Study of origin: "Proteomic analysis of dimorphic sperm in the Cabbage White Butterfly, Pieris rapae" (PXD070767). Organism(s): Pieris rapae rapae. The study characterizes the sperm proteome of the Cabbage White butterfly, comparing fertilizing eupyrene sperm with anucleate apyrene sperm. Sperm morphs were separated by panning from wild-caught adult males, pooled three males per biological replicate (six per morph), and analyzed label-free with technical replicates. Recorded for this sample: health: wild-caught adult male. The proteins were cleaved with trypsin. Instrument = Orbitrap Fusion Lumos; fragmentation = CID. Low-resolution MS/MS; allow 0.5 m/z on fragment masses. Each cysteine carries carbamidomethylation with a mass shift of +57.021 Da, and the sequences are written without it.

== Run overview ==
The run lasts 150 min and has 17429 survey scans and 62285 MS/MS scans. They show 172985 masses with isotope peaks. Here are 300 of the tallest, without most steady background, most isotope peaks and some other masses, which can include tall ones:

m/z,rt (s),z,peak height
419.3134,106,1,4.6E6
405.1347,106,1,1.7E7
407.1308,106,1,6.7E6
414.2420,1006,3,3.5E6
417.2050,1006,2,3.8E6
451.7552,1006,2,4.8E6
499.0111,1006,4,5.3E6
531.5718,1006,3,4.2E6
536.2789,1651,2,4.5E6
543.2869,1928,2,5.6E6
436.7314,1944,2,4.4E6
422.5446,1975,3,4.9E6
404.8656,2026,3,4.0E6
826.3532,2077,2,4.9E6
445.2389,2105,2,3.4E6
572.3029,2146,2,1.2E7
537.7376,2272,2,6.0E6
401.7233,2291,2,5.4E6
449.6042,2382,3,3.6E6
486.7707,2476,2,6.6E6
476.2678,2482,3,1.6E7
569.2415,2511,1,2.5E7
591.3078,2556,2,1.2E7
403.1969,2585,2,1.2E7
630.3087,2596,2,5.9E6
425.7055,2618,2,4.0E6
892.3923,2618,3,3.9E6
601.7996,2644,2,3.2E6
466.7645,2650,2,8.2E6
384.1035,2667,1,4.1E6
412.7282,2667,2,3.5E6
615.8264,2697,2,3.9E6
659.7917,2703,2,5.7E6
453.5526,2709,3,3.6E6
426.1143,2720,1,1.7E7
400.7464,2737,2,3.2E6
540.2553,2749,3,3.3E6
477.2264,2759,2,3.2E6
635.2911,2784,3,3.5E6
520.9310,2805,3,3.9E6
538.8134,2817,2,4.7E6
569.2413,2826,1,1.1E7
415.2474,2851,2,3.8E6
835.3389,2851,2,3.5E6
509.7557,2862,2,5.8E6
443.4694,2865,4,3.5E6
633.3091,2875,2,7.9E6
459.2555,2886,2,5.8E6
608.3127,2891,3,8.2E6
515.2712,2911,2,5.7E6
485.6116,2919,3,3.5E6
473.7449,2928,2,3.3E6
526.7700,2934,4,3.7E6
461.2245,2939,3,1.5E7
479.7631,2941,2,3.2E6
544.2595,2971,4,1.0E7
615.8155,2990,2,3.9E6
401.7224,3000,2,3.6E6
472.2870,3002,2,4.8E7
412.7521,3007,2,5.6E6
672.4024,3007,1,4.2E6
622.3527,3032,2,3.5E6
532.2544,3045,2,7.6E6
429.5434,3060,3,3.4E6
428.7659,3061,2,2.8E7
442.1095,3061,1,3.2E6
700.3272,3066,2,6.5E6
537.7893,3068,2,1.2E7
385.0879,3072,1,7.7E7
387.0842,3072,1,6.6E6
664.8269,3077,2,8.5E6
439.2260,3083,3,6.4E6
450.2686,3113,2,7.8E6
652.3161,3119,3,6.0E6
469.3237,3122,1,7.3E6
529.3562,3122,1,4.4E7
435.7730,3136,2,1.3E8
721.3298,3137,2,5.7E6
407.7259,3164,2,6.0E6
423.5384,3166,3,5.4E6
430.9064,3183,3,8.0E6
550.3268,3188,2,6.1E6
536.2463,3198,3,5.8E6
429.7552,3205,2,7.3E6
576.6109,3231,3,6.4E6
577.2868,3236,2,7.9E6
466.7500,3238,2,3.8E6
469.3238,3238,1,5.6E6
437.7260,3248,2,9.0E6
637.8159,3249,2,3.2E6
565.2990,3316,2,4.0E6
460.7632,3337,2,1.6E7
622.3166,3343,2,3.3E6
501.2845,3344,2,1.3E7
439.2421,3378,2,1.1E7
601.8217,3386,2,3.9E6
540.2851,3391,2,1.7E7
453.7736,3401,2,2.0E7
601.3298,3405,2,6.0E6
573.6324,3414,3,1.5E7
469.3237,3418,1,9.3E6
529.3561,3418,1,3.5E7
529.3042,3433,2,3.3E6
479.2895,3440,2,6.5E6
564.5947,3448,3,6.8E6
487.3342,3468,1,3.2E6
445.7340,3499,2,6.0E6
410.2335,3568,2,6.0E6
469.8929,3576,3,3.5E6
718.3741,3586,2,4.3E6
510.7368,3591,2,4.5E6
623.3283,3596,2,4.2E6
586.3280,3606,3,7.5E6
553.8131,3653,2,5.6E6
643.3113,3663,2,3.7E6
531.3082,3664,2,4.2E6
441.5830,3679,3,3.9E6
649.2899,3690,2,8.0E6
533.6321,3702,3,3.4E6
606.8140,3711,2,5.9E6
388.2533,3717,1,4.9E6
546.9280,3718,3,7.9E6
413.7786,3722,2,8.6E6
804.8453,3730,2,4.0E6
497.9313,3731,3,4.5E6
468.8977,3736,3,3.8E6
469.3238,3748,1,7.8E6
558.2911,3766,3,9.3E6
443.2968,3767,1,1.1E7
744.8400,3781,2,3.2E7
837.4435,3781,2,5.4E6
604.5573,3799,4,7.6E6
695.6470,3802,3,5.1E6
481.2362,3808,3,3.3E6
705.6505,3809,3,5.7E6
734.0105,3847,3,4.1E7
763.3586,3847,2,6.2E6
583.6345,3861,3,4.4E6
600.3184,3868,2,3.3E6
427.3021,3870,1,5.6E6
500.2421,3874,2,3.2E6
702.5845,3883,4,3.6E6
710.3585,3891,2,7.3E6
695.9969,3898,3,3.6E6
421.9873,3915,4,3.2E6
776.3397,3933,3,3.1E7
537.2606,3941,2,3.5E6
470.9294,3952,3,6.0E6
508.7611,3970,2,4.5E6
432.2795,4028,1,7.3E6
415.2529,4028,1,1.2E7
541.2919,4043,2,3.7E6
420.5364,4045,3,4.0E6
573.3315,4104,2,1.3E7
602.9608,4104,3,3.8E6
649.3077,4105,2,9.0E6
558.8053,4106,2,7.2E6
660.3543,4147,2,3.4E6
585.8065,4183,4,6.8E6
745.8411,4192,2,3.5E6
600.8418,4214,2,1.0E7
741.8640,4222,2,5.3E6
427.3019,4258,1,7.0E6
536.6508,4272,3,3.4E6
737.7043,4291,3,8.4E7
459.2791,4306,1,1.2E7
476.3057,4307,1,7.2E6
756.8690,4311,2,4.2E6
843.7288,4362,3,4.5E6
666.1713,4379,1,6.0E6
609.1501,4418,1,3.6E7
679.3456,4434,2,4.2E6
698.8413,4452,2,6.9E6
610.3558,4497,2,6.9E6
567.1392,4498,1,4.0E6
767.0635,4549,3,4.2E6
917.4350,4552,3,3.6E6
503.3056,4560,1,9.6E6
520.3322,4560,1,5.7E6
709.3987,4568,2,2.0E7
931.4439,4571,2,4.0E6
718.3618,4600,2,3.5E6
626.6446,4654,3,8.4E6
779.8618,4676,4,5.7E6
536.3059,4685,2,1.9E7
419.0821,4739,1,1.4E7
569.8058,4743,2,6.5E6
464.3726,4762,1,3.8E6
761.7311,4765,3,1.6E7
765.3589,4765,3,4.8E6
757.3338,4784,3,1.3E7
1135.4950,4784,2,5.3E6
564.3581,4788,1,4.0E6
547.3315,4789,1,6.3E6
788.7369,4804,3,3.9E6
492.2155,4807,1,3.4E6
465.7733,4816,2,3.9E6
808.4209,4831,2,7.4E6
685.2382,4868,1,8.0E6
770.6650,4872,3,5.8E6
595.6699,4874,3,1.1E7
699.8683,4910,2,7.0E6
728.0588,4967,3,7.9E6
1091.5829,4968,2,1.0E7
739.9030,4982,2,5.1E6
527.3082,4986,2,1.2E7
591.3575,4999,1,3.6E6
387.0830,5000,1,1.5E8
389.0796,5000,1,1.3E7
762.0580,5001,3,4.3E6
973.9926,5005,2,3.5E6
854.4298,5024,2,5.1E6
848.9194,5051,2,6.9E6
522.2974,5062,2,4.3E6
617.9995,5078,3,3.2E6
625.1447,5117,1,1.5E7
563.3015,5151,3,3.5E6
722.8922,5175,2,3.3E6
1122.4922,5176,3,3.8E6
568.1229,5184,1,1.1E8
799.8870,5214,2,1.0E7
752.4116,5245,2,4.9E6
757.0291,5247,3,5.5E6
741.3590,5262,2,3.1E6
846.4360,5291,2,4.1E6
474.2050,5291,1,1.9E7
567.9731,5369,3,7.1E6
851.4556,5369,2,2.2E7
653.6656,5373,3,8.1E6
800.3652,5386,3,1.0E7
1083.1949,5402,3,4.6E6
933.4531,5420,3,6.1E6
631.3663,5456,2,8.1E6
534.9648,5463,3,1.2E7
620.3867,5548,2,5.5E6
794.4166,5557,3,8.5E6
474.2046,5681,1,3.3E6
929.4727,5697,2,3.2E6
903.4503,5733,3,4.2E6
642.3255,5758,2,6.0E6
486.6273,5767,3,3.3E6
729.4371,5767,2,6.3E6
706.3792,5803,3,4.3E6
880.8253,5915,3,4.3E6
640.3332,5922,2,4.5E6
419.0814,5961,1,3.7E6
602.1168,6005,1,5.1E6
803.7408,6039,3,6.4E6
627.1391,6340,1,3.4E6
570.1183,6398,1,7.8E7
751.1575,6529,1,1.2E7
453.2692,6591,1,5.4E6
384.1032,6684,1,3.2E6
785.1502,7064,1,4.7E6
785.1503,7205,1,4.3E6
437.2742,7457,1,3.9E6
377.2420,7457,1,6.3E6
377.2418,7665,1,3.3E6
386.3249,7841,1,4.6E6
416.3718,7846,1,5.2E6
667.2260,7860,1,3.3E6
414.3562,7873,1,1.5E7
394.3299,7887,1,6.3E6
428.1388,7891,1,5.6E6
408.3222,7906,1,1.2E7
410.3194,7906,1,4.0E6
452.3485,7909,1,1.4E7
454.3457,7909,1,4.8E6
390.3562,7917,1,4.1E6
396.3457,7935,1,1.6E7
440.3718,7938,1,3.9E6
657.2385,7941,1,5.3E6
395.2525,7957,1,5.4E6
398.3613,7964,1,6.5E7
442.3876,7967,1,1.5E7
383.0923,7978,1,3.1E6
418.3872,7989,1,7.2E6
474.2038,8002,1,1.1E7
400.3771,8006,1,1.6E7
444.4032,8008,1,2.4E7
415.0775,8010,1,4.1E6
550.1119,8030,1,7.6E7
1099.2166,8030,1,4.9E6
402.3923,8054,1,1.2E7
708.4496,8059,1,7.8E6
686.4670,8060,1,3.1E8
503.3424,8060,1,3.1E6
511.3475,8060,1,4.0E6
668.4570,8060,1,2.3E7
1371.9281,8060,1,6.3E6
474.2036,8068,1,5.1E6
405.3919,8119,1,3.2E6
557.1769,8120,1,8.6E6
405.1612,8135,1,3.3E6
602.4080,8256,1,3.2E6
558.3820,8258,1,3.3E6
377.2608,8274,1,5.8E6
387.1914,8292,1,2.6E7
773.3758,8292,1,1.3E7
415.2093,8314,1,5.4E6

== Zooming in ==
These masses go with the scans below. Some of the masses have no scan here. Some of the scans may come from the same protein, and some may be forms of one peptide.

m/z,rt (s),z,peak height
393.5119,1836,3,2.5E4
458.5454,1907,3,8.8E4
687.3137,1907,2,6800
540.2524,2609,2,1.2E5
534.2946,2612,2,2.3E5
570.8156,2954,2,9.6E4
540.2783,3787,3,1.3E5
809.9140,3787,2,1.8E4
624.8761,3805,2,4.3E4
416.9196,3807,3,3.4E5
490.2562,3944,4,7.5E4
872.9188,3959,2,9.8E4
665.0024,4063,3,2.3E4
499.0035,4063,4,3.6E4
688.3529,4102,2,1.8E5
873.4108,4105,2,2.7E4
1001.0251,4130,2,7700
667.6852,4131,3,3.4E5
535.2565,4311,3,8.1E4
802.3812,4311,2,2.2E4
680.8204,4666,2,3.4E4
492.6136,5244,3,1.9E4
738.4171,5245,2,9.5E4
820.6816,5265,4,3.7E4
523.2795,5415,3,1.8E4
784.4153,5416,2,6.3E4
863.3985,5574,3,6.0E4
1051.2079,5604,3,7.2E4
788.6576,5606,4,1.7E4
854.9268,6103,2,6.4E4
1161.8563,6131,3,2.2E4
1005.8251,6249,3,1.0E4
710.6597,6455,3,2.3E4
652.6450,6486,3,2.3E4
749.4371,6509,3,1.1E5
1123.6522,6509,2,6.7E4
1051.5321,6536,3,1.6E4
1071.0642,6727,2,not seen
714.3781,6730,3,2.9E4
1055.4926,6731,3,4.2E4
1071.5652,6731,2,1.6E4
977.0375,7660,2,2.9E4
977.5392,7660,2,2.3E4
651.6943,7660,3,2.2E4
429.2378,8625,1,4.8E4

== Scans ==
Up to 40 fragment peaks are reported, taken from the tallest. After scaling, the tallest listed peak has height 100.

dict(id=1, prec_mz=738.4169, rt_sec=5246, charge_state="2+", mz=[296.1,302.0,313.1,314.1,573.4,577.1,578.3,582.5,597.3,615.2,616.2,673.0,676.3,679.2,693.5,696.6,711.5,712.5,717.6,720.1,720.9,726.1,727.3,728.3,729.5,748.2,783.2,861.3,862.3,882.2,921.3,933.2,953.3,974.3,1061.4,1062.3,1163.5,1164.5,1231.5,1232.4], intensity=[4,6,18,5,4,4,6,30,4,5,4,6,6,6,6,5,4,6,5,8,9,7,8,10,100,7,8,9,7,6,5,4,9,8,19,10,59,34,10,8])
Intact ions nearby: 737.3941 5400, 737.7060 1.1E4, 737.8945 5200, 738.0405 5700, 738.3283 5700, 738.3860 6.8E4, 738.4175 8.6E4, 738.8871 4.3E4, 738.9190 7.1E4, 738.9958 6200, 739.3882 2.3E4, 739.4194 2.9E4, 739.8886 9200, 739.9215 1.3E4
Best hit: QAIPIAVVAMTYAK
Confidence in the match: 0.90
Not ruled out: none in contention
From: Uncharacterized protein (PIBRA_LOCUS1046, A0A9P0SW69, Pieris brassicae)
Peak identities:
- 296.1: b3-NH3
- 313.1: b3
- 577.1: b6-NH3
- 582.5: y11(2+)
- 676.3: b7-NH3
- 693.5: b7
- 729.5: parent-H2O(2+)
- 783.2: y7
- 882.2: y8
- 953.3: y9
- 1163.5: y11
- 1164.5: y11+i

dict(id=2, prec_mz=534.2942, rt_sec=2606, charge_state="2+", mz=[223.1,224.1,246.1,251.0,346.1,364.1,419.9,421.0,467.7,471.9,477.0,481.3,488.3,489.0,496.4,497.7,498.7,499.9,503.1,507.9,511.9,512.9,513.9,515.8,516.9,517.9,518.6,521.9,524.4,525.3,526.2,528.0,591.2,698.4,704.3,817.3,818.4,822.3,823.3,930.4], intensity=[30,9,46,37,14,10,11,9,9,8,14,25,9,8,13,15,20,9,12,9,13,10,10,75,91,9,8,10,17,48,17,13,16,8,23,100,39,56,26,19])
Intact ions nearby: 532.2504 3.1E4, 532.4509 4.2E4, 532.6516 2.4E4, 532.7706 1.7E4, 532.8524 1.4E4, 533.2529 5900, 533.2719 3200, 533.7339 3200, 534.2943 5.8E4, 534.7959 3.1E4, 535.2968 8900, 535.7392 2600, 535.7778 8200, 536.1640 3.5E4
Best hit: HILLTEDAR
Confidence in the match: 0.99
Not ruled out: none in contention
From: Uncharacterized protein (PIBRA_LOCUS1046, A0A9P0SW69, Pieris brassicae)
Peak identities:
- 223.1: a2
- 246.1: y2
- 251.0: b2
- 346.1: b3-H2O
- 364.1: b3
- 525.3: parent-H2O(2+)
- 591.2: y5
- 704.3: y6
- 817.3: y7
- 818.4: y7+i
- 822.3: b7
- 823.3: b7+i
- 930.4: y8

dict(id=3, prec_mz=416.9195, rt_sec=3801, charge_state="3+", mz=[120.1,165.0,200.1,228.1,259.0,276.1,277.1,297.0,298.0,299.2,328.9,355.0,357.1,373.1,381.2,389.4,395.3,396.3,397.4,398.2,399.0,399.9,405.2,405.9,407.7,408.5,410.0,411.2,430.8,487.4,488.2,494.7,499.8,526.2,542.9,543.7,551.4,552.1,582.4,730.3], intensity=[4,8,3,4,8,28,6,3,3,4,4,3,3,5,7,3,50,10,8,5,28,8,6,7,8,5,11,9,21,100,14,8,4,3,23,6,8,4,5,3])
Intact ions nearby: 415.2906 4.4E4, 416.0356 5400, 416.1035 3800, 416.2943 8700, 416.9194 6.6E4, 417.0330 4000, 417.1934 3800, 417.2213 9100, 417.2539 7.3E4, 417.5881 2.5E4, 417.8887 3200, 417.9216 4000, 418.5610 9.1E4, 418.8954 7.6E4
Best hit: FQLAPVHVIPK
Confidence in the match: 0.98
Not ruled out: none in contention
From: Uncharacterized protein (PIBRA_LOCUS1046, A0A9P0SW69, Pieris brassicae)
Peak identities:
- 259.0: b2-NH3
- 276.1: b2
- 328.9: b6(2+)
- 357.1: y3
- 389.4: b3
- 395.3: y7(2+)
- 411.2: parent-H2O(3+)
- 430.8: y8(2+)
- 487.4: y9(2+)
- 542.9: b10-H2O(2+) or y10-NH3(2+)
- 551.4: y10(2+)

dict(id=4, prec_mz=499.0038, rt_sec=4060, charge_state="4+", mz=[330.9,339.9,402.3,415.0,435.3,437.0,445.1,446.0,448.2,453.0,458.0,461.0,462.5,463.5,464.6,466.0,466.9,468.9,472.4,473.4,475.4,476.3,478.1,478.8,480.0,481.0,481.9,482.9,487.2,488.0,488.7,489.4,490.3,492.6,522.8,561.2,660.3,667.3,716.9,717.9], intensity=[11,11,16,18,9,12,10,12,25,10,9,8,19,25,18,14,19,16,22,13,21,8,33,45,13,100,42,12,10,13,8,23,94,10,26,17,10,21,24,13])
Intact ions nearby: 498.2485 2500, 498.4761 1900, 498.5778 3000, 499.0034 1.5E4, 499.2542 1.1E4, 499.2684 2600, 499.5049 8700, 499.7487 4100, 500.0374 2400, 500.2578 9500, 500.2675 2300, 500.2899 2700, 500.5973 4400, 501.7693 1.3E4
Best hit: VHDHSAVQGICEVLPFGK
Confidence in the match: 0.90
Not ruled out: none in contention
From: Uncharacterized protein (PIBRA_LOCUS1046, A0A9P0SW69, Pieris brassicae)
Peak identities:
- 448.2: y4
- 522.8: b10(2+) or y9-H2O(2+)
- 561.2: y5
- 660.3: y6
- 667.3: b12(2+)
- 716.9: b13(2+)

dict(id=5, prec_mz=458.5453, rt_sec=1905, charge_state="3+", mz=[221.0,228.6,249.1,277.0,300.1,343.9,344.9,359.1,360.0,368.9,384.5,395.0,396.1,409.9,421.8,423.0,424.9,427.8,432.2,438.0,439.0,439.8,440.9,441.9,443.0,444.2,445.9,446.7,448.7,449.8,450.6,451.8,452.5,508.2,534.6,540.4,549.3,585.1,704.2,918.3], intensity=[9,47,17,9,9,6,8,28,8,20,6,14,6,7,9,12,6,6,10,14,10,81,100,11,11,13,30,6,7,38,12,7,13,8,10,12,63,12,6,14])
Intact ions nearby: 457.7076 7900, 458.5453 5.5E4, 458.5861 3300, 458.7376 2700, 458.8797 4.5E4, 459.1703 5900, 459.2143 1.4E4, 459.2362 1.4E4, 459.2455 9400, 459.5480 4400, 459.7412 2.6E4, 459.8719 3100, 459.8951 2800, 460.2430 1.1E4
Best hit: YIGHCSAEPPSR
Confidence in the match: 0.99
Not ruled out: none in contention
From: a variant or close relative of Uncharacterized protein (PIBRA_LOCUS1046, A0A9P0SW69, Pieris brassicae)
Peak identities:
- 228.6: y4(2+)
- 249.1: a2
- 277.0: b2
- 359.1: y3
- 360.0: y3+i
- 395.0: b7(2+)
- 508.2: b9(2+)
- 540.4: y10-H2O(2+)
- 549.3: y10(2+)
- 585.1: y5
- 918.3: b8

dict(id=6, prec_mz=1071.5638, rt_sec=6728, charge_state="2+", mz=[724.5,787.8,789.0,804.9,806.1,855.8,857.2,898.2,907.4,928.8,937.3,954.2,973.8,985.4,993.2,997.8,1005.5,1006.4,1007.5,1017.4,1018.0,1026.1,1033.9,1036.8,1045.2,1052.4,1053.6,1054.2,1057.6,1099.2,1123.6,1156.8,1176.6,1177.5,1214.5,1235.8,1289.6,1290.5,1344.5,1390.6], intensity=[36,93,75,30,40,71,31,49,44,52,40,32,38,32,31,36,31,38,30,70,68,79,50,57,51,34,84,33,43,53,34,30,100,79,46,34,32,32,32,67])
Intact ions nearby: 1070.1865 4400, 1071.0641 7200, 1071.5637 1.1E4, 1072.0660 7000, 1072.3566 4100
Best hit: YSVNTWTIGIVNFVVETAK isolated at M+1
Confidence in the match: 0.35
Not ruled out: YSVN[Deamidated]TWTIGIVNFVVETAK 0.25
The 1 Da shift has two readings: isotope or deamidation.
From: Uncharacterized protein (PIBRA_LOCUS1046, A0A9P0SW69, Pieris brassicae), if the peptide is right
Peak identities (first sequence):
- 907.4: y8
- 1006.4: y9
- 1007.5: y9+i
- 1176.6: y11
- 1177.5: y11+i
- 1289.6: y12
- 1290.5: y12+i
- 1390.6: y13

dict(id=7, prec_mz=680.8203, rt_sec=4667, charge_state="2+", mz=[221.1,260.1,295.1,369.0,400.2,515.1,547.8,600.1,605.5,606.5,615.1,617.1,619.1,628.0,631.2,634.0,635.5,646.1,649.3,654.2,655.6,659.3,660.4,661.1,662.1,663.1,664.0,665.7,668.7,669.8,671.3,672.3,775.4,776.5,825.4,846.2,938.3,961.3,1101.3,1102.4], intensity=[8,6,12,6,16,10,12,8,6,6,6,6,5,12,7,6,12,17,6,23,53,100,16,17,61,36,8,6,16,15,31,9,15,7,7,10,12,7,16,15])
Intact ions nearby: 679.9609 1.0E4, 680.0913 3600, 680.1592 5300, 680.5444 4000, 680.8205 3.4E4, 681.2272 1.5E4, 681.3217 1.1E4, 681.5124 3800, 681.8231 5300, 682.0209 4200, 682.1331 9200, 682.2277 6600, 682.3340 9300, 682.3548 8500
Best hit: VCYYIFDPAGR
Confidence in the match: 0.99
Not ruled out: none in contention
From: Uncharacterized protein (PIBRA_LOCUS1046, A0A9P0SW69, Pieris brassicae)
Peak identities:
- 260.1: b2
- 400.2: y4
- 515.1: y5
- 631.2: y10(2+)
- 662.1: y6
- 775.4: y7
- 776.5: y7+i
- 846.2: b6
- 938.3: y8
- 961.3: b7
- 1101.3: y9

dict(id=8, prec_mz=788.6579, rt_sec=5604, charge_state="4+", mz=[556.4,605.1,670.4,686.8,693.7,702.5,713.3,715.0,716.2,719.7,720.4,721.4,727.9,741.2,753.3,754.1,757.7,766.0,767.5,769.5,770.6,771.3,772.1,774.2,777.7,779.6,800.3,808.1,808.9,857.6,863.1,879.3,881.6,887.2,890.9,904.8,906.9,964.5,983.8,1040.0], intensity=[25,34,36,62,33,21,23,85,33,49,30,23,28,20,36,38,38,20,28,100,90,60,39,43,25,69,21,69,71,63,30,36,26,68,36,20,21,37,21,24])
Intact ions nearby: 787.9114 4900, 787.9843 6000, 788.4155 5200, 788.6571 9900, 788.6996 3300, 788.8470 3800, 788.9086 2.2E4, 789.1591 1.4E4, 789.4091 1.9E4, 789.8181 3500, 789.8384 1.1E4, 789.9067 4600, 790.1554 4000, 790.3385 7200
Best hit: IAIGHQAYSAVIDVVGEGPTWQLENTLNR
Confidence in the match: 0.90
Not ruled out: none in contention
From: Uncharacterized protein (PIBRA_LOCUS1046, A0A9P0SW69, Pieris brassicae)
Peak identities:
- 556.4: b11(2+)
- 670.4: b13(2+)
- 769.5: b15(2+)
- 808.1: y14(2+)
- 857.6: y15(2+)
- 890.9: b18(2+)
- 906.9: y16(2+)
- 964.5: y17(2+)

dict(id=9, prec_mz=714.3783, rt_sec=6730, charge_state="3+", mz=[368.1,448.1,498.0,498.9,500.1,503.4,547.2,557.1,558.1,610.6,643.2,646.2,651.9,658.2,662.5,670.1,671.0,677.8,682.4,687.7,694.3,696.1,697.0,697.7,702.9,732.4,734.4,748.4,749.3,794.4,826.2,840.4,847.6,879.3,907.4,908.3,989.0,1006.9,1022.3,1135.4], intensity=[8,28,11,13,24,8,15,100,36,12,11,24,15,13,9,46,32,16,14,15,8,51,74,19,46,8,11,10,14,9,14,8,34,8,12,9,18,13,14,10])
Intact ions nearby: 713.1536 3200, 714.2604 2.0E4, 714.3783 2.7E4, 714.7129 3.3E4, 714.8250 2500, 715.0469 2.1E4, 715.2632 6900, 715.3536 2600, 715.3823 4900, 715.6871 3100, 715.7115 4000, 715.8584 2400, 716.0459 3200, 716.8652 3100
Best hit: YSVNTWTIGIVNFVVETAK
Confidence in the match: 0.90
Not ruled out: none in contention
From: Uncharacterized protein (PIBRA_LOCUS1046, A0A9P0SW69, Pieris brassicae)
Peak identities:
- 448.1: y4
- 547.2: y5
- 646.2: y6
- 696.1: y13(2+)
- 748.4: b13(2+)
- 847.6: b15(2+)
- 907.4: y8
- 908.3: y8+i
- 1022.3: b9
- 1135.4: b10

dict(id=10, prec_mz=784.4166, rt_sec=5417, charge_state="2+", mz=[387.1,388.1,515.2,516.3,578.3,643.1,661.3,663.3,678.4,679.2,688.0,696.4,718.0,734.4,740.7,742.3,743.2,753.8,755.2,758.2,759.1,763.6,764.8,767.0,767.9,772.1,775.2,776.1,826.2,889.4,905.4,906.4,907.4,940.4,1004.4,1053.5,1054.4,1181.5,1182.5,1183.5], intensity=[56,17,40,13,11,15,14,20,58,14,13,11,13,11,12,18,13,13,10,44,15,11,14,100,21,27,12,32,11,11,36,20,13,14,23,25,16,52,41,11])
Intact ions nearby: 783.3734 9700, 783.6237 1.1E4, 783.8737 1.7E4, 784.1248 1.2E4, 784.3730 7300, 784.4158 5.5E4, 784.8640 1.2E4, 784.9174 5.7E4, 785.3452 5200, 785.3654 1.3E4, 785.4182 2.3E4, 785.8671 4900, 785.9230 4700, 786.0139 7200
Best hit: VIFGFVYNIQPDR
Confidence in the match: 0.99
Not ruled out: none in contention
From: Uncharacterized protein (PIBRA_LOCUS1046, A0A9P0SW69, Pieris brassicae)
Peak identities:
- 387.1: y3
- 388.1: y3+i
- 515.2: y4
- 516.3: y4+i
- 663.3: b6
- 678.4: y11(2+)
- 742.3: y6
- 775.2: parent-H2O(2+)
- 776.1: parent-NH3(2+)
- 826.2: b7
- 905.4: y7
- 906.4: y7+i
- 940.4: b8
- 1004.4: y8
- 1053.5: b9
- 1054.4: b9+i
- 1181.5: b10
- 1182.5: b10+i

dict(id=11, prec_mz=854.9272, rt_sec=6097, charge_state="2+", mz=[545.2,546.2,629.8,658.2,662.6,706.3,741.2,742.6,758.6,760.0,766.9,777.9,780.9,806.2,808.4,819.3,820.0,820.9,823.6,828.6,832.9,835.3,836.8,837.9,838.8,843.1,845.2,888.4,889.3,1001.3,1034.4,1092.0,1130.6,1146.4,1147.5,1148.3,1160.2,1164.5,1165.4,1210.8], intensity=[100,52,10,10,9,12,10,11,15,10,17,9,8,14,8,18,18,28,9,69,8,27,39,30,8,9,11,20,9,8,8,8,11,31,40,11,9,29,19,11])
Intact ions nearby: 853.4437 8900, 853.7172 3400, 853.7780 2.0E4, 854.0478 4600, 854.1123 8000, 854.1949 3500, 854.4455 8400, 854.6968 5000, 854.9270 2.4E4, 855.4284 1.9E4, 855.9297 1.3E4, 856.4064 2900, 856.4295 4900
Best hit: MYWLNIETIPWSR
Confidence in the match: 0.90
Not ruled out: none in contention
From: Uncharacterized protein (PIBRA_LOCUS1046, A0A9P0SW69, Pieris brassicae)
Peak identities:
- 545.2: y4
- 658.2: y5
- 888.4: y7
- 889.3: y7+i
- 1001.3: y8
- 1034.4: b8-NH3
- 1146.4: b9-H2O
- 1147.5: b9-NH3
- 1148.3: b9-NH3+i
- 1164.5: b9
- 1165.4: b9+i

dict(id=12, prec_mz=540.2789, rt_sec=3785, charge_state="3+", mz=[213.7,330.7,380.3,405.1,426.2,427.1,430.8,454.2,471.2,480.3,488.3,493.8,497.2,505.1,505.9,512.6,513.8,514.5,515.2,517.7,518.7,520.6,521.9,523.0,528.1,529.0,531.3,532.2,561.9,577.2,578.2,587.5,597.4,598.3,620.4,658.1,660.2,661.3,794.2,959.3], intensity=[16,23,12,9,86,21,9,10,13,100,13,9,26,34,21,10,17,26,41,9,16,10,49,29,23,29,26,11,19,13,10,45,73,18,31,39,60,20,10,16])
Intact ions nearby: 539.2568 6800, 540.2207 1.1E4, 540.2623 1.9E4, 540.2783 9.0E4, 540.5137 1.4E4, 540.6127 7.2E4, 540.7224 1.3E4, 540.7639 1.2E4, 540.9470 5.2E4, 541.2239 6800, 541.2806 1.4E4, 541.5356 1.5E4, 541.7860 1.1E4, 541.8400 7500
Best hit: DKSFVPDAVYAPGPR
Confidence in the match: 0.90
Not ruled out: none in contention
From: Uncharacterized protein (PIBRA_LOCUS1046, A0A9P0SW69, Pieris brassicae)
Peak identities:
- 213.7: y4(2+)
- 330.7: y6(2+)
- 380.3: y7(2+)
- 426.2: y4
- 427.1: y4+i
- 430.8: b8(2+)
- 471.2: b9-H2O(2+)
- 480.3: b9(2+)
- 497.2: y5
- 512.6: y10-H2O(2+)
- 521.9: y10(2+)
- 561.9: b10(2+)
- 577.2: b5
- 597.4: b11(2+)
- 660.2: y6
- 661.3: y6+i
- 959.3: b9

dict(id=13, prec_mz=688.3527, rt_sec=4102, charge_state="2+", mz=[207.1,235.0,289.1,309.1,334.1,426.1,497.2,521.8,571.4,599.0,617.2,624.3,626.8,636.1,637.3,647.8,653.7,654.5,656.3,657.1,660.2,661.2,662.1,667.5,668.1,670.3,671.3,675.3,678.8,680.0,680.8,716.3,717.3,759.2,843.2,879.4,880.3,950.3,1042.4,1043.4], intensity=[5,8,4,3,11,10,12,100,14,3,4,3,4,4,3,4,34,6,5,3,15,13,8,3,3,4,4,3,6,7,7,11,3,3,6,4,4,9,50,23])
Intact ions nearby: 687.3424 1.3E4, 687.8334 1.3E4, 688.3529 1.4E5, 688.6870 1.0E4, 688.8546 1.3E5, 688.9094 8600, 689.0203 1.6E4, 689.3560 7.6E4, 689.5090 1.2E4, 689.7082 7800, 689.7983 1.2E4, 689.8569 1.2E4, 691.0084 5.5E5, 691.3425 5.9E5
Against scan 12, this peptide measures about 243.12 Da lighter. The peaks in common include scan 12's y4, y5, y6 and y10(2+). Shifted by that mass: scan 12's b5 to 334.1 (b3 here), b9 to 716.3 (b7 here).
Best hit: SFVPDAVYAPGPR
Confidence in the match: 0.99
Not ruled out: none in contention
From: Uncharacterized protein (PIBRA_LOCUS1046, A0A9P0SW69, Pieris brassicae)
Peak identities:
- 207.1: a2
- 235.0: b2
- 334.1: b3
- 426.1: y4
- 497.2: y5
- 521.8: y10(2+)
- 571.4: y11(2+)
- 617.2: b6
- 660.2: y6
- 716.3: b7
- 717.3: b7+i
- 759.2: y7
- 879.4: b8
- 950.3: b9
- 1042.4: y10
- 1043.4: y10+i

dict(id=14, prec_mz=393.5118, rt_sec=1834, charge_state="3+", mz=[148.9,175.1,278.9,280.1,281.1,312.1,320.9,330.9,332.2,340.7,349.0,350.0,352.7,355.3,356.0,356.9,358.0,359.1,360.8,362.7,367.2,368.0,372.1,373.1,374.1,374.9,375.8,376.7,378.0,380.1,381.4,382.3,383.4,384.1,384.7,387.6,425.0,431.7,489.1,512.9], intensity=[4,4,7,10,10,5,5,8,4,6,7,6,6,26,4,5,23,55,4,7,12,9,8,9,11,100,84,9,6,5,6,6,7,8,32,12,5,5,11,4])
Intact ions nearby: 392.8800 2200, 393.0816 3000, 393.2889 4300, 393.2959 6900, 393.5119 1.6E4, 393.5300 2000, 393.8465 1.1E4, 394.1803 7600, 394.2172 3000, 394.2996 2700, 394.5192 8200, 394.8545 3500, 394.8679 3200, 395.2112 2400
Best hit: DSKFEEMHR
Confidence in the match: 0.90
Not ruled out: none in contention
From: a variant or close relative of Uncharacterized protein (PIBRA_LOCUS1046, A0A9P0SW69, Pieris brassicae)
Peak identities:
- 312.1: y2
- 355.3: y8(3+)
- 387.6: parent-H2O(3+)
- 489.1: y7(2+)

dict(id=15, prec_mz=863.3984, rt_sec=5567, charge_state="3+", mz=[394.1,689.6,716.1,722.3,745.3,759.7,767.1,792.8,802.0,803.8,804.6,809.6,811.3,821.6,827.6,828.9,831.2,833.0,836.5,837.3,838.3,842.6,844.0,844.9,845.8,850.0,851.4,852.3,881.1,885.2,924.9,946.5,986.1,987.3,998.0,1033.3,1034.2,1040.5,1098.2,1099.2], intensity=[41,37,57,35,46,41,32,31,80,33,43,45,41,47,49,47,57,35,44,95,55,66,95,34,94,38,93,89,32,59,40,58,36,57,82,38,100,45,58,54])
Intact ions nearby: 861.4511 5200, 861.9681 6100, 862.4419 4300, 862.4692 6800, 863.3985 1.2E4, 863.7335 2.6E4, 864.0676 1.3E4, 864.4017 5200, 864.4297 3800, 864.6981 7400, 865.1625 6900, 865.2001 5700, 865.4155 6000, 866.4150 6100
Best hit: QTDCKDVSEIIEALTYQAECSK
Confidence in the match: 0.90
Not ruled out: none in contention
From: Uncharacterized protein (PIBRA_LOCUS1046, A0A9P0SW69, Pieris brassicae)
Peak identities:
- 394.1: y3
- 722.3: y6
- 745.3: b13(2+)
- 802.0: b14(2+)
- 885.2: y7
- 998.0: b17(2+)
- 1098.2: b19(2+)

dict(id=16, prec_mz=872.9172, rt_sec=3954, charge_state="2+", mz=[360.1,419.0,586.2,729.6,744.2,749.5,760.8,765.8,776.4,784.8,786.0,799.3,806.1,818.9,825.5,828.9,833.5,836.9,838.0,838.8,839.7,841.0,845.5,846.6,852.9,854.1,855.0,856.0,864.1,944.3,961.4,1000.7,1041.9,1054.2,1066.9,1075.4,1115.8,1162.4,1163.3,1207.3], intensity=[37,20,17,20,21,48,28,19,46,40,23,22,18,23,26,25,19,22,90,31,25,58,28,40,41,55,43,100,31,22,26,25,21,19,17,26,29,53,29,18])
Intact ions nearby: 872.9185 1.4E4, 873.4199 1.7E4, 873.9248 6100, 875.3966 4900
Best hit: AYSNFSNGCSALINVK
Confidence in the match: 0.99
Not ruled out: none in contention
From: Uncharacterized protein (PIBRA_LOCUS1046, A0A9P0SW69, Pieris brassicae)
Peak identities:
- 360.1: y3
- 419.0: b4-NH3
- 586.2: y5
- 864.1: parent-H2O(2+)
- 944.3: y9-NH3
- 961.4: y9
- 1075.4: y10
- 1162.4: y11
- 1163.3: y11+i

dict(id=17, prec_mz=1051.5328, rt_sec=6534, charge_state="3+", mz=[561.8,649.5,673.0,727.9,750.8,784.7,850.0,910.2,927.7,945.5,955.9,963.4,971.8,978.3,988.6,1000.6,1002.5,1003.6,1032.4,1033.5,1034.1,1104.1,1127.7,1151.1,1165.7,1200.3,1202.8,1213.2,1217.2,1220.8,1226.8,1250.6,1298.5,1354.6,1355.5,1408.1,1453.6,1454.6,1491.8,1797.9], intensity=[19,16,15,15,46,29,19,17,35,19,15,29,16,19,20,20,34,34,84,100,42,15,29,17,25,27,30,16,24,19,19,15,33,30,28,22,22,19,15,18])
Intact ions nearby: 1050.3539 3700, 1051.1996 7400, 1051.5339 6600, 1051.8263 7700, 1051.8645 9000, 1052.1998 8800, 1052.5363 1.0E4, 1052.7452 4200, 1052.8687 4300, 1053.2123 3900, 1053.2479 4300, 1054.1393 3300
Best hit: VMIDMTIDNIPNEVIVGPYACEIIIYR isolated at M+1
Confidence in the match: 0.60
Not ruled out: none in contention
From: Uncharacterized protein (PIBRA_LOCUS1046, A0A9P0SW69, Pieris brassicae), if the peptide is right
Peak identities:
- 649.5: y10(2+)
- 850.0: b15(2+)
- 927.7: b17(2+)
- 1003.6: y17(2+)
- 1033.5: b9
- 1165.7: y20-H2O(2+)
- 1200.3: y9
- 1354.6: y11
- 1355.5: y11+i
- 1408.1: b25(2+)
- 1453.6: y12
- 1454.6: y12+i
- 1797.9: b16

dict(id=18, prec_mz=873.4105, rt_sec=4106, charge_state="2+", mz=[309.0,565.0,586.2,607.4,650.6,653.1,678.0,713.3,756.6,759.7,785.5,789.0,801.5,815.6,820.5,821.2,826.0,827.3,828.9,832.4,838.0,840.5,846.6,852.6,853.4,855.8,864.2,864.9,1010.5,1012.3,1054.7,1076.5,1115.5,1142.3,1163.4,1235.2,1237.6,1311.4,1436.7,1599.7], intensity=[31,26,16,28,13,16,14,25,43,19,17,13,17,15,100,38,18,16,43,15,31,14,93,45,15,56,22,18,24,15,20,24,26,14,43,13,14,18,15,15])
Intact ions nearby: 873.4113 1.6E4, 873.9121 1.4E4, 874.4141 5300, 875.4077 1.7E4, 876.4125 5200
Best hit: AYSNFSN[Deamidated]GCSALINVK
Confidence in the match: 0.98
Not ruled out: none in contention
From: Uncharacterized protein (PIBRA_LOCUS1046, A0A9P0SW69, Pieris brassicae)
Peak identities:
- 565.0: b5-H2O
- 586.2: y5
- 653.1: b6-NH3
- 713.3: y13(2+)
- 756.6: y14(2+)
- 785.5: b7
- 828.9: y15-H2O(2+)
- 838.0: y15(2+)
- 864.2: parent-H2O(2+)
- 1076.5: y10
- 1142.3: b11-H2O
- 1163.4: y11
- 1599.7: b15

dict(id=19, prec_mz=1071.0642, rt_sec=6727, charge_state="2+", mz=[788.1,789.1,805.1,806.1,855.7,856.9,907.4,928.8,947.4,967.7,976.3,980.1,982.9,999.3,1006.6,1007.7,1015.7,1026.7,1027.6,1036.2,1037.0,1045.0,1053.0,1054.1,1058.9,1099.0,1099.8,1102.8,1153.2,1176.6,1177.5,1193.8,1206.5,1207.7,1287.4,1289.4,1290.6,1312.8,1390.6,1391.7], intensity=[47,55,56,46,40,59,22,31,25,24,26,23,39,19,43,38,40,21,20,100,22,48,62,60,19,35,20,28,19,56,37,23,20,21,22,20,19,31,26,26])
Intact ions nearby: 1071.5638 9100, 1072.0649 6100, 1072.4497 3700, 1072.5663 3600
Best hit: YSVNTWTIGIVNFVVETAK
Confidence in the match: 0.90
Not ruled out: none in contention
From: Uncharacterized protein (PIBRA_LOCUS1046, A0A9P0SW69, Pieris brassicae)
Peak identities:
- 789.1: y14(2+)
- 907.4: y8
- 947.4: b8-H2O
- 1006.6: y9
- 1176.6: y11
- 1177.5: y11+i
- 1390.6: y13
- 1391.7: y13+i

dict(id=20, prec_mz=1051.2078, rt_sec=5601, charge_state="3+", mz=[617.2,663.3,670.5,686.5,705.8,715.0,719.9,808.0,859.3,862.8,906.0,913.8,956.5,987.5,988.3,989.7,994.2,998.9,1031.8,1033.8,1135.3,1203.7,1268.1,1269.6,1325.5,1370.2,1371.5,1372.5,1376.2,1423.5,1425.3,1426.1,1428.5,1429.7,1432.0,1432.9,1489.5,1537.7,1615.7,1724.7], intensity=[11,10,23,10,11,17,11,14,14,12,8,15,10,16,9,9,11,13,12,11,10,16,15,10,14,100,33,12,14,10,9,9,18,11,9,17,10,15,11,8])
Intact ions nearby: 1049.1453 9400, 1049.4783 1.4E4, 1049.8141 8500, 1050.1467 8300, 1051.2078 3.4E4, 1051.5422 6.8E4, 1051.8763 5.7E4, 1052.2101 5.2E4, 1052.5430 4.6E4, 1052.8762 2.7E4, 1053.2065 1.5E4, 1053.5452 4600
Best hit: IAIGHQAYSAVIDVVGEGPTWQLENTLNR
Confidence in the match: 0.90
Not ruled out: none in contention
From: Uncharacterized protein (PIBRA_LOCUS1046, A0A9P0SW69, Pieris brassicae)
Peak identities:
- 617.2: y5
- 663.3: a7
- 670.5: b13(2+)
- 686.5: y11(2+)
- 715.0: y12(2+)
- 719.9: b14(2+)
- 808.0: y14(2+)
- 859.3: y7
- 862.8: b17(2+)
- 987.5: y8
- 988.3: y8+i
- 989.7: b20(2+) or y27(3+)
- 1203.7: b23(2+)
- 1268.1: b24(2+)
- 1325.5: b25(2+)
- 1371.5: y11
- 1372.5: y11+i
- 1428.5: y12
- 1429.7: y12+i
- 1432.0: b27(2+)
- 1489.5: b28(2+)
- 1537.7: b15

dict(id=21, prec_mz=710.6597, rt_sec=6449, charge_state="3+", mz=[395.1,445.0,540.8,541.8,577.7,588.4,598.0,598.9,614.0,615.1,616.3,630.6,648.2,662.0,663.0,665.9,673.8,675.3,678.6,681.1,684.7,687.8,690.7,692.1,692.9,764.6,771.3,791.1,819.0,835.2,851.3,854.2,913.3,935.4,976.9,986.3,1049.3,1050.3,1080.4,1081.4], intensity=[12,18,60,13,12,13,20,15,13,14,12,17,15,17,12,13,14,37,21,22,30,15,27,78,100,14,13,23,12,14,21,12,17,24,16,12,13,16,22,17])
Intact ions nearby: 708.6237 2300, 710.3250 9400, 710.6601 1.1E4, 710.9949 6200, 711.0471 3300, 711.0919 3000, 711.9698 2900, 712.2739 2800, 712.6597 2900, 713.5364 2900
Best hit: ACCWMLLNPEAMASVFTK isolated at M+1
Confidence in the match: 0.60
Not ruled out: none in contention
From: Uncharacterized protein (PIBRA_LOCUS1046, A0A9P0SW69, Pieris brassicae), if the peptide is right
Peak identities:
- 395.1: y3
- 540.8: y10(2+)
- 598.0: y11(2+)
- 673.8: b11(2+)
- 854.2: y8
- 935.4: b7
- 1049.3: b8
- 1080.4: y10
- 1081.4: y10+i

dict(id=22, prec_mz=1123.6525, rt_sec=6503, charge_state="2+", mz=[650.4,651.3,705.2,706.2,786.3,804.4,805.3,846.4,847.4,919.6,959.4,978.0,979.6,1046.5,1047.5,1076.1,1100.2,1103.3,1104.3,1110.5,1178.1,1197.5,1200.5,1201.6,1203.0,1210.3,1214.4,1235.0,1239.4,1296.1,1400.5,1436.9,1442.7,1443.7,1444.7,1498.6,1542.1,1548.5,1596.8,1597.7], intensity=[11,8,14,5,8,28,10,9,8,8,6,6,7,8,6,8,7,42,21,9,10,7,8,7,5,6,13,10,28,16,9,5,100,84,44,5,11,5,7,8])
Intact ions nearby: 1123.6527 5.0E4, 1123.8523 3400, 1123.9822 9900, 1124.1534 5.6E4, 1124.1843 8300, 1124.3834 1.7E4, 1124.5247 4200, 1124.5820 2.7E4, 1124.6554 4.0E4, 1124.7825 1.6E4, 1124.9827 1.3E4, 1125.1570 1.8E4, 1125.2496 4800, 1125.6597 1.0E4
Best hit: VTYLDLVPADISLPVPPPIVK
Confidence in the match: 0.90
Not ruled out: none in contention
From: Uncharacterized protein (PIBRA_LOCUS1046, A0A9P0SW69, Pieris brassicae)
Peak identities:
- 650.4: y6
- 705.2: b6
- 706.2: b6+i
- 786.3: b7-H2O
- 804.4: b7
- 805.3: b7+i
- 846.4: y8
- 959.4: y9
- 1046.5: y10
- 1047.5: y10+i
- 1200.5: b11
- 1201.6: b11+i
- 1400.5: b13
- 1442.7: y14
- 1443.7: y14+i
- 1542.1: y15
- 1596.8: b15
- 1597.7: b15+i

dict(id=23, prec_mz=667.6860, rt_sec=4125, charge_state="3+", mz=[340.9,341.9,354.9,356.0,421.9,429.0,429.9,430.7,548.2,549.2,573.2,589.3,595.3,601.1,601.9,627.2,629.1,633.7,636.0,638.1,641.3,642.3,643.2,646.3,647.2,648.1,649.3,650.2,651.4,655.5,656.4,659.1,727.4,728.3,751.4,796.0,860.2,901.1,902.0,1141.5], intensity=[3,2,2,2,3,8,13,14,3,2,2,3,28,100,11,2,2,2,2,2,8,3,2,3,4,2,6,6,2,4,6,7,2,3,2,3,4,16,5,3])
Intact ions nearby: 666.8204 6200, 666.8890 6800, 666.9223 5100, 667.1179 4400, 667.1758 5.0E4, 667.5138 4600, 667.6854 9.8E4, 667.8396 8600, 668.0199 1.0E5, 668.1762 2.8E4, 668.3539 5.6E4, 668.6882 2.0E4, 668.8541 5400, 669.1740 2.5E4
Best hit: LSPLFKPDENPNTPYLR
Confidence in the match: 0.90
Not ruled out: none in contention
From: Uncharacterized protein (PIBRA_LOCUS1046, A0A9P0SW69, Pieris brassicae)
Peak identities:
- 430.7: y7(2+)
- 548.2: y4
- 595.3: y15-H2O(3+) or y15-NH3(3+)
- 601.1: y15(3+)
- 649.3: y5
- 796.0: y13(2+)
- 860.2: y7
- 901.1: y15(2+)
- 1141.5: b10

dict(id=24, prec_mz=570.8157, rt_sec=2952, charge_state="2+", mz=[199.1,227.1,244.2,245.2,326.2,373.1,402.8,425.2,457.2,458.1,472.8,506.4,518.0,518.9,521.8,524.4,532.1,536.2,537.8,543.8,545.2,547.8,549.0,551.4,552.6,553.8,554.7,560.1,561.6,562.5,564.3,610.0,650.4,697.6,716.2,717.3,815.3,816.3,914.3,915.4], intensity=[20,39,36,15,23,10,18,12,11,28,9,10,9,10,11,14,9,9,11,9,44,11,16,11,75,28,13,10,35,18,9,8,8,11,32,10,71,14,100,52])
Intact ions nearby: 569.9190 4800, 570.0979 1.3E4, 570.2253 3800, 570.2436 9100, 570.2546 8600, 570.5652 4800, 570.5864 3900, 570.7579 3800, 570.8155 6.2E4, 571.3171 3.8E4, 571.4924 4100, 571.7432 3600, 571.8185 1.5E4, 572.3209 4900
Best hit: ILVVNDNPEK
Confidence in the match: 0.90
Not ruled out: none in contention
From: Uncharacterized protein (PIBRA_LOCUS1046, A0A9P0SW69, Pieris brassicae)
Peak identities:
- 199.1: a2
- 227.1: b2
- 326.2: b3
- 373.1: y3
- 425.2: b4
- 561.6: parent-H2O(2+)
- 716.2: y6
- 717.3: y6+i
- 815.3: y7
- 816.3: y7+i
- 914.3: y8
- 915.4: y8+i

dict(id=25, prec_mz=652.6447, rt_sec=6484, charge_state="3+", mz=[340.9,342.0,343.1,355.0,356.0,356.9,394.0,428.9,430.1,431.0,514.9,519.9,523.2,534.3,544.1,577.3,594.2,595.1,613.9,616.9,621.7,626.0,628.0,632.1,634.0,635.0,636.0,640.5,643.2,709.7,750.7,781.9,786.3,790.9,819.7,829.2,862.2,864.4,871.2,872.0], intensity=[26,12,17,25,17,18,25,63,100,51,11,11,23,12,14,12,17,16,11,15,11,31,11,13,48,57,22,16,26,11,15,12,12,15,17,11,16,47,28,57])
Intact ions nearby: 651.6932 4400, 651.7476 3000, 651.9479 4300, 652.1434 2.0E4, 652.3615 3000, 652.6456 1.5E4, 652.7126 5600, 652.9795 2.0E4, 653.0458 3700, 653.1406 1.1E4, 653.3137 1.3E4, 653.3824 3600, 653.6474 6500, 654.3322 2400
Relative to scan 15, this peptide measures about 632.26 Da lighter. Recurring here: that scan's y3. Shifted by that mass, divided by the ion's charge: that scan's b13(2+) to 428.9 (b8(2+) here), b19(2+) to 781.9 (b14(2+) here).
Best hit: DVSEIIEALTYQAECSK
Confidence in the match: 0.90
Not ruled out: none in contention
From: Uncharacterized protein (PIBRA_LOCUS1046, A0A9P0SW69, Pieris brassicae)
Peak identities:
- 394.0: y3
- 428.9: b8(2+)
- 523.2: y4
- 544.1: b5
- 594.2: y5
- 781.9: b14(2+)
- 786.3: b7
- 871.2: y15(2+)

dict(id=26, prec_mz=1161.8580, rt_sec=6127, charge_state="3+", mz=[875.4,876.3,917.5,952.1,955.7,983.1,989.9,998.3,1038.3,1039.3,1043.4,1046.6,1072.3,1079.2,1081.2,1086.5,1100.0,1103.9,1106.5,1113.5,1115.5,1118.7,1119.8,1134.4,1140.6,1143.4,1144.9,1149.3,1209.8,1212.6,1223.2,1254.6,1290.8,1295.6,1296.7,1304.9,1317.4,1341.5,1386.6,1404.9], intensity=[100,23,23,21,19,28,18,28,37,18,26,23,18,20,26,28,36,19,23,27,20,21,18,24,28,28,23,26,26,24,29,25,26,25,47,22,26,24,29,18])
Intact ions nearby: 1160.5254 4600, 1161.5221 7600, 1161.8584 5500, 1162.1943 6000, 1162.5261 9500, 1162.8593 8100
Best hit: ISGQQNQEITLEYLDTSYDDMYPYSFSFK isolated at M+1
Confidence in the match: 0.90
Not ruled out: none in contention
From: a variant or close relative of Uncharacterized protein (PIBRA_LOCUS1046, A0A9P0SW69, Pieris brassicae)
Peak identities:
- 875.4: y7
- 876.3: y7+i
- 917.5: b16(2+)
- 989.9: y16(2+)
- 998.3: b9
- 1038.3: y8
- 1039.3: y8+i
- 1100.0: b19(2+)
- 1212.6: b11
- 1223.2: b21(2+)
- 1341.5: b12

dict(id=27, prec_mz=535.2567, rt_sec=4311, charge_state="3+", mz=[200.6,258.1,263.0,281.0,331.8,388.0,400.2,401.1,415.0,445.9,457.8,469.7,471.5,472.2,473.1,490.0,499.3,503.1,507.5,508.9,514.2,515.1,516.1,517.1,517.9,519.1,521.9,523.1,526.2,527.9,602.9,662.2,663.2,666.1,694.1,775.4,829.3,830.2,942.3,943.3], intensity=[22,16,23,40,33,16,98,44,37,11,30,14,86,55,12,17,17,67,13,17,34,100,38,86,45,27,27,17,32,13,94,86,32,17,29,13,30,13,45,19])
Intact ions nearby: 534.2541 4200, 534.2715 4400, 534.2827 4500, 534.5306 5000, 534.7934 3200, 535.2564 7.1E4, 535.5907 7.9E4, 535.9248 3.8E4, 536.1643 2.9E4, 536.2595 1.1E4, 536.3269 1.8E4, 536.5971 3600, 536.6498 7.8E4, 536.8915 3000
Relative to scan 7, the neutral mass is about 243.12 Da heavier. Recurring here: scan 7's y4, y5, y6 and y7. Moved by the same mass: that scan's b2 to 503.1 (b4 here).
Best hit: DKVCYYIFDPAGR
Confidence in the match: 0.99
Not ruled out: none in contention
From: Uncharacterized protein (PIBRA_LOCUS1046, A0A9P0SW69, Pieris brassicae)
Peak identities:
- 200.6: y4(2+)
- 258.1: y5(2+)
- 331.8: y6(2+)
- 388.0: y7(2+)
- 400.2: y4
- 415.0: b6(2+)
- 469.7: y8(2+)
- 471.5: b7(2+)
- 503.1: b4
- 515.1: y5
- 516.1: y5+i
- 602.9: b9(2+)
- 662.2: y6
- 663.2: y6+i
- 666.1: b5
- 775.4: y7
- 829.3: b6
- 830.2: b6+i
- 942.3: b7
- 943.3: b7+i

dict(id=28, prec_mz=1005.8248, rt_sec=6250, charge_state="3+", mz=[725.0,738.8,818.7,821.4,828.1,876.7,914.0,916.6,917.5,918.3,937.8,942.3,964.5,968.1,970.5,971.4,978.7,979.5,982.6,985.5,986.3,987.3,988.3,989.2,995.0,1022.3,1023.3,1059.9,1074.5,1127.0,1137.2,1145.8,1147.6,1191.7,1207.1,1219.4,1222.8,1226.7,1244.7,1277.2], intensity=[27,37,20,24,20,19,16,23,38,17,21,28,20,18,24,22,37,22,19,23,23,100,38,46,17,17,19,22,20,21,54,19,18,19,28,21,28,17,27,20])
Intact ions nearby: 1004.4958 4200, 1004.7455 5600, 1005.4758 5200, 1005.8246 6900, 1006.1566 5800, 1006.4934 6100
Best hit: MQVLLGEPEIVGYTM[Oxidation]SLDPTVYNLCR isolated at M+1
Confidence in the match: 0.15
Not ruled out: M[Oxidation]QVLLGEPEIVGYTMSLDPTVYNLCR isolated at M+1 0.10
These differ only in where the modification sits.
From: Uncharacterized protein (PIBRA_LOCUS1046, A0A9P0SW69, Pieris brassicae), if the peptide is right
Peak identities (first sequence):
- 1022.3: y8
- 1074.5: y18(2+)
- 1145.8: b21(2+)
- 1191.7: b11-H2O

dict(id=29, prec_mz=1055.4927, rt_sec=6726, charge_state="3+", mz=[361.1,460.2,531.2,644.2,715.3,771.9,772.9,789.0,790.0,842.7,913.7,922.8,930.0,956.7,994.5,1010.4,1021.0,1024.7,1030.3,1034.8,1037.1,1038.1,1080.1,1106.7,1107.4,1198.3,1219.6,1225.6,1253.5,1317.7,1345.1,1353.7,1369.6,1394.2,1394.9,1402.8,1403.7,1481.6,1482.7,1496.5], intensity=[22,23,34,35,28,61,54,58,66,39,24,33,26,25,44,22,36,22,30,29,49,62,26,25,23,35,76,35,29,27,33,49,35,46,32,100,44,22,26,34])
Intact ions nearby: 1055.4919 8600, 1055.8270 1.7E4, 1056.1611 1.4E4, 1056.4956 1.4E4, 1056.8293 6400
Best hit: SGLEDFFSHEYNSGILDFNNYALAVWR
Confidence in the match: 0.90
Not ruled out: none in contention
From: Uncharacterized protein (PIBRA_LOCUS1046, A0A9P0SW69, Pieris brassicae)
Peak identities:
- 361.1: y2
- 460.2: y3
- 531.2: y4
- 644.2: y5
- 715.3: y6
- 842.7: b15(2+)
- 956.7: b17(2+)
- 1030.3: b18(2+)
- 1106.7: y9
- 1225.6: b21(2+)
- 1253.5: y10
- 1317.7: b23(2+)
- 1402.8: b25(2+)
- 1481.6: y12

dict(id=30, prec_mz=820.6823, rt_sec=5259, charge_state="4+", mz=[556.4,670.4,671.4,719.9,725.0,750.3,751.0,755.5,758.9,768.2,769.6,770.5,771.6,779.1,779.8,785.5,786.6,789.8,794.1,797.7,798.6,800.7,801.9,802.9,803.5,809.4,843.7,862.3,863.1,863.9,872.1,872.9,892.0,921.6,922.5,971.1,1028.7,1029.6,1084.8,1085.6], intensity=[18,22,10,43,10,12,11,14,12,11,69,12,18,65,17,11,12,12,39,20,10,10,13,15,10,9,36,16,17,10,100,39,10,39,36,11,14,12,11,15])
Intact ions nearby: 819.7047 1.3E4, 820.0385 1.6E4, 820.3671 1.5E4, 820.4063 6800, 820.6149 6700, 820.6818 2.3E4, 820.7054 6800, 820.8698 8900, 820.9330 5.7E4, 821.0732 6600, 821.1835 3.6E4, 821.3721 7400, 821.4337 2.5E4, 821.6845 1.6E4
Relative to scan 8, the neutral mass is about 128.10 Da heavier. Recurring here: that scan's b11(2+), b13(2+) and b15(2+). Moved by the same mass, divided by the ion's charge: that scan's y14(2+) to 872.1 (y15(2+) here), y15(2+) to 921.6 (y16(2+) here), y16(2+) to 971.1 (y17(2+) here), y17(2+) to 1028.7 (y18(2+) here).
Best hit: IAIGHQAYSAVIDVVGEGPTWQLENTLNRK
Confidence in the match: 0.90
Not ruled out: none in contention
From: Uncharacterized protein (PIBRA_LOCUS1046, A0A9P0SW69, Pieris brassicae)
Peak identities:
- 556.4: b11(2+)
- 670.4: b13(2+)
- 719.9: b14(2+)
- 769.6: b15(2+)
- 779.1: y13(2+)
- 843.7: y14(2+)
- 872.1: y15(2+)
- 921.6: y16(2+)
- 971.1: y17(2+)
- 1028.7: y18(2+)

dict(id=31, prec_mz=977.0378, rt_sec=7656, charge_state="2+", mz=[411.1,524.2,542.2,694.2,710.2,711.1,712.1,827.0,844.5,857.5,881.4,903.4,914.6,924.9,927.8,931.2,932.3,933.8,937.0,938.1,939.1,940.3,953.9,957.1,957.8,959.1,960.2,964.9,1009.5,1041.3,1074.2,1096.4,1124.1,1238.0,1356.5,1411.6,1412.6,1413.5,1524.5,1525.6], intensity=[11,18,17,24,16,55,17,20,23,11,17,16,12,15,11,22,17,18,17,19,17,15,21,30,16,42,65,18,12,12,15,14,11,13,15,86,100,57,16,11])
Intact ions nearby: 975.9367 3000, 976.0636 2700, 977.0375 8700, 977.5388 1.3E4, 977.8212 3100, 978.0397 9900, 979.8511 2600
Best hit: TLDVLPFAAIMAIVTSYK
Confidence in the match: 0.90
Not ruled out: none in contention
From: Uncharacterized protein (PIBRA_LOCUS1046, A0A9P0SW69, Pieris brassicae)
Peak identities:
- 411.1: b4-H2O
- 524.2: b5-H2O
- 542.2: b5
- 710.2: y6
- 857.5: b8
- 1041.3: b10
- 1096.4: y10
- 1356.5: b13
- 1411.6: y13
- 1524.5: y14
- 1525.6: y14+i

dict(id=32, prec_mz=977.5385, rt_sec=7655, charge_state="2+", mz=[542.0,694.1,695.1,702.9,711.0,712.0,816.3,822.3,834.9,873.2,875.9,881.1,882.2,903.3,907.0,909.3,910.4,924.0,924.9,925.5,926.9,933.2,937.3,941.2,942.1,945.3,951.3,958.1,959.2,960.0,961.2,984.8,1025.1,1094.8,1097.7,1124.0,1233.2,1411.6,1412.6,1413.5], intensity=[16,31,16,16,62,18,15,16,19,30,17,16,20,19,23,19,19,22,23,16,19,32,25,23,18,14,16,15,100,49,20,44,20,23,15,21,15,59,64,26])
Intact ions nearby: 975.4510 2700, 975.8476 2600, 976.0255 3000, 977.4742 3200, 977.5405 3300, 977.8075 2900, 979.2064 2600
Best hit: unknown

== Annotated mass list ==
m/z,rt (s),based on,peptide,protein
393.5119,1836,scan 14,DSKFEEMHR,a variant or close relative of Uncharacterized protein (A0A9P0SW69)
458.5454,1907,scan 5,YIGHCSAEPPSR,a variant or close relative of Uncharacterized protein (A0A9P0SW69)
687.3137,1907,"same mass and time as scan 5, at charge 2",YIGHCSAEPPSR,a variant or close relative of Uncharacterized protein (A0A9P0SW69)
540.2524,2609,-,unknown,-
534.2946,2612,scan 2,HILLTEDAR,Uncharacterized protein (A0A9P0SW69)
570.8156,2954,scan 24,ILVVNDNPEK,Uncharacterized protein (A0A9P0SW69)
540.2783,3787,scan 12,DKSFVPDAVYAPGPR,Uncharacterized protein (A0A9P0SW69)
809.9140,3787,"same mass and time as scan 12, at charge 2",DKSFVPDAVYAPGPR,Uncharacterized protein (A0A9P0SW69)
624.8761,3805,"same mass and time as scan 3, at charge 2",FQLAPVHVIPK,Uncharacterized protein (A0A9P0SW69)
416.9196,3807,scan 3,FQLAPVHVIPK,Uncharacterized protein (A0A9P0SW69)
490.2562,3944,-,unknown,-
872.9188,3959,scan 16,AYSNFSNGCSALINVK,Uncharacterized protein (A0A9P0SW69)
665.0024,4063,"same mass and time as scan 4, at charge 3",VHDHSAVQGICEVLPFGK,Uncharacterized protein (A0A9P0SW69)
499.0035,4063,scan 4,VHDHSAVQGICEVLPFGK,Uncharacterized protein (A0A9P0SW69)
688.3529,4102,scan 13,SFVPDAVYAPGPR,Uncharacterized protein (A0A9P0SW69)
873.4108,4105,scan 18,AYSNFSN[Deamidated]GCSALINVK,Uncharacterized protein (A0A9P0SW69)
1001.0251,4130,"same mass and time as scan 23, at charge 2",LSPLFKPDENPNTPYLR,Uncharacterized protein (A0A9P0SW69)
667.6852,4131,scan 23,LSPLFKPDENPNTPYLR,Uncharacterized protein (A0A9P0SW69)
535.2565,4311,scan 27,DKVCYYIFDPAGR,Uncharacterized protein (A0A9P0SW69)
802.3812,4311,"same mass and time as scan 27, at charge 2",DKVCYYIFDPAGR,Uncharacterized protein (A0A9P0SW69)
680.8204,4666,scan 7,VCYYIFDPAGR,Uncharacterized protein (A0A9P0SW69)
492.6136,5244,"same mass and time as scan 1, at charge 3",QAIPIAVVAMTYAK,Uncharacterized protein (A0A9P0SW69)
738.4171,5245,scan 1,QAIPIAVVAMTYAK,Uncharacterized protein (A0A9P0SW69)
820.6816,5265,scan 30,IAIGHQAYSAVIDVVGEGPTWQLENTLNRK,Uncharacterized protein (A0A9P0SW69)
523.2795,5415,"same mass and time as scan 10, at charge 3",VIFGFVYNIQPDR,Uncharacterized protein (A0A9P0SW69)
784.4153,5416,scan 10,VIFGFVYNIQPDR,Uncharacterized protein (A0A9P0SW69)
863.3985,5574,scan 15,QTDCKDVSEIIEALTYQAECSK,Uncharacterized protein (A0A9P0SW69)
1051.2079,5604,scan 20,IAIGHQAYSAVIDVVGEGPTWQLENTLNR,Uncharacterized protein (A0A9P0SW69)
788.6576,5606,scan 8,IAIGHQAYSAVIDVVGEGPTWQLENTLNR,Uncharacterized protein (A0A9P0SW69)
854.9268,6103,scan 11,MYWLNIETIPWSR,Uncharacterized protein (A0A9P0SW69)
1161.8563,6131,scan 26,ISGQQNQEITLEYLDTSYDDMYPYSFSFK isolated at M+1,a variant or close relative of Uncharacterized protein (A0A9P0SW69)
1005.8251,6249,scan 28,MQVLLGEPEIVGYTM[Oxidation]SLDPTVYNLCR isolated at M+1 (only a guess),"Uncharacterized protein (A0A9P0SW69), if the peptide is right"
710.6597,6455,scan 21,ACCWMLLNPEAMASVFTK isolated at M+1 (uncertain),"Uncharacterized protein (A0A9P0SW69), if the peptide is right"
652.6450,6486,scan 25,DVSEIIEALTYQAECSK,Uncharacterized protein (A0A9P0SW69)
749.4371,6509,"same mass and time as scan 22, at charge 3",VTYLDLVPADISLPVPPPIVK,Uncharacterized protein (A0A9P0SW69)
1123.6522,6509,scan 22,VTYLDLVPADISLPVPPPIVK,Uncharacterized protein (A0A9P0SW69)
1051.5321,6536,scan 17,VMIDMTIDNIPNEVIVGPYACEIIIYR isolated at M+1 (uncertain),"Uncharacterized protein (A0A9P0SW69), if the peptide is right"
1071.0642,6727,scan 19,YSVNTWTIGIVNFVVETAK,Uncharacterized protein (A0A9P0SW69)
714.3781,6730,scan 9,YSVNTWTIGIVNFVVETAK,Uncharacterized protein (A0A9P0SW69)
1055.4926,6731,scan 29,SGLEDFFSHEYNSGILDFNNYALAVWR,Uncharacterized protein (A0A9P0SW69)
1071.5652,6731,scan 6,YSVNTWTIGIVNFVVETAK isolated at M+1 (only a guess),"Uncharacterized protein (A0A9P0SW69), if the peptide is right"
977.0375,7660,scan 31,TLDVLPFAAIMAIVTSYK,Uncharacterized protein (A0A9P0SW69)
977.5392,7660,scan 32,unknown,-
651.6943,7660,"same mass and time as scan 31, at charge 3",TLDVLPFAAIMAIVTSYK,Uncharacterized protein (A0A9P0SW69)
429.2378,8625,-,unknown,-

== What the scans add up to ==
- Scans 1, 2, 3, 4, 5, 7, 8, 9, 10, 11, 12, 13, 14, 15, 16, 18, 19, 20, 22, 23, 24, 25, 26, 27, 29, 30 and 31: 24 peptides of Uncharacterized protein (PIBRA_LOCUS1046, A0A9P0SW69, Pieris brassicae) or of its close relatives. Scans 6, 17, 21 and 28 may belong here too.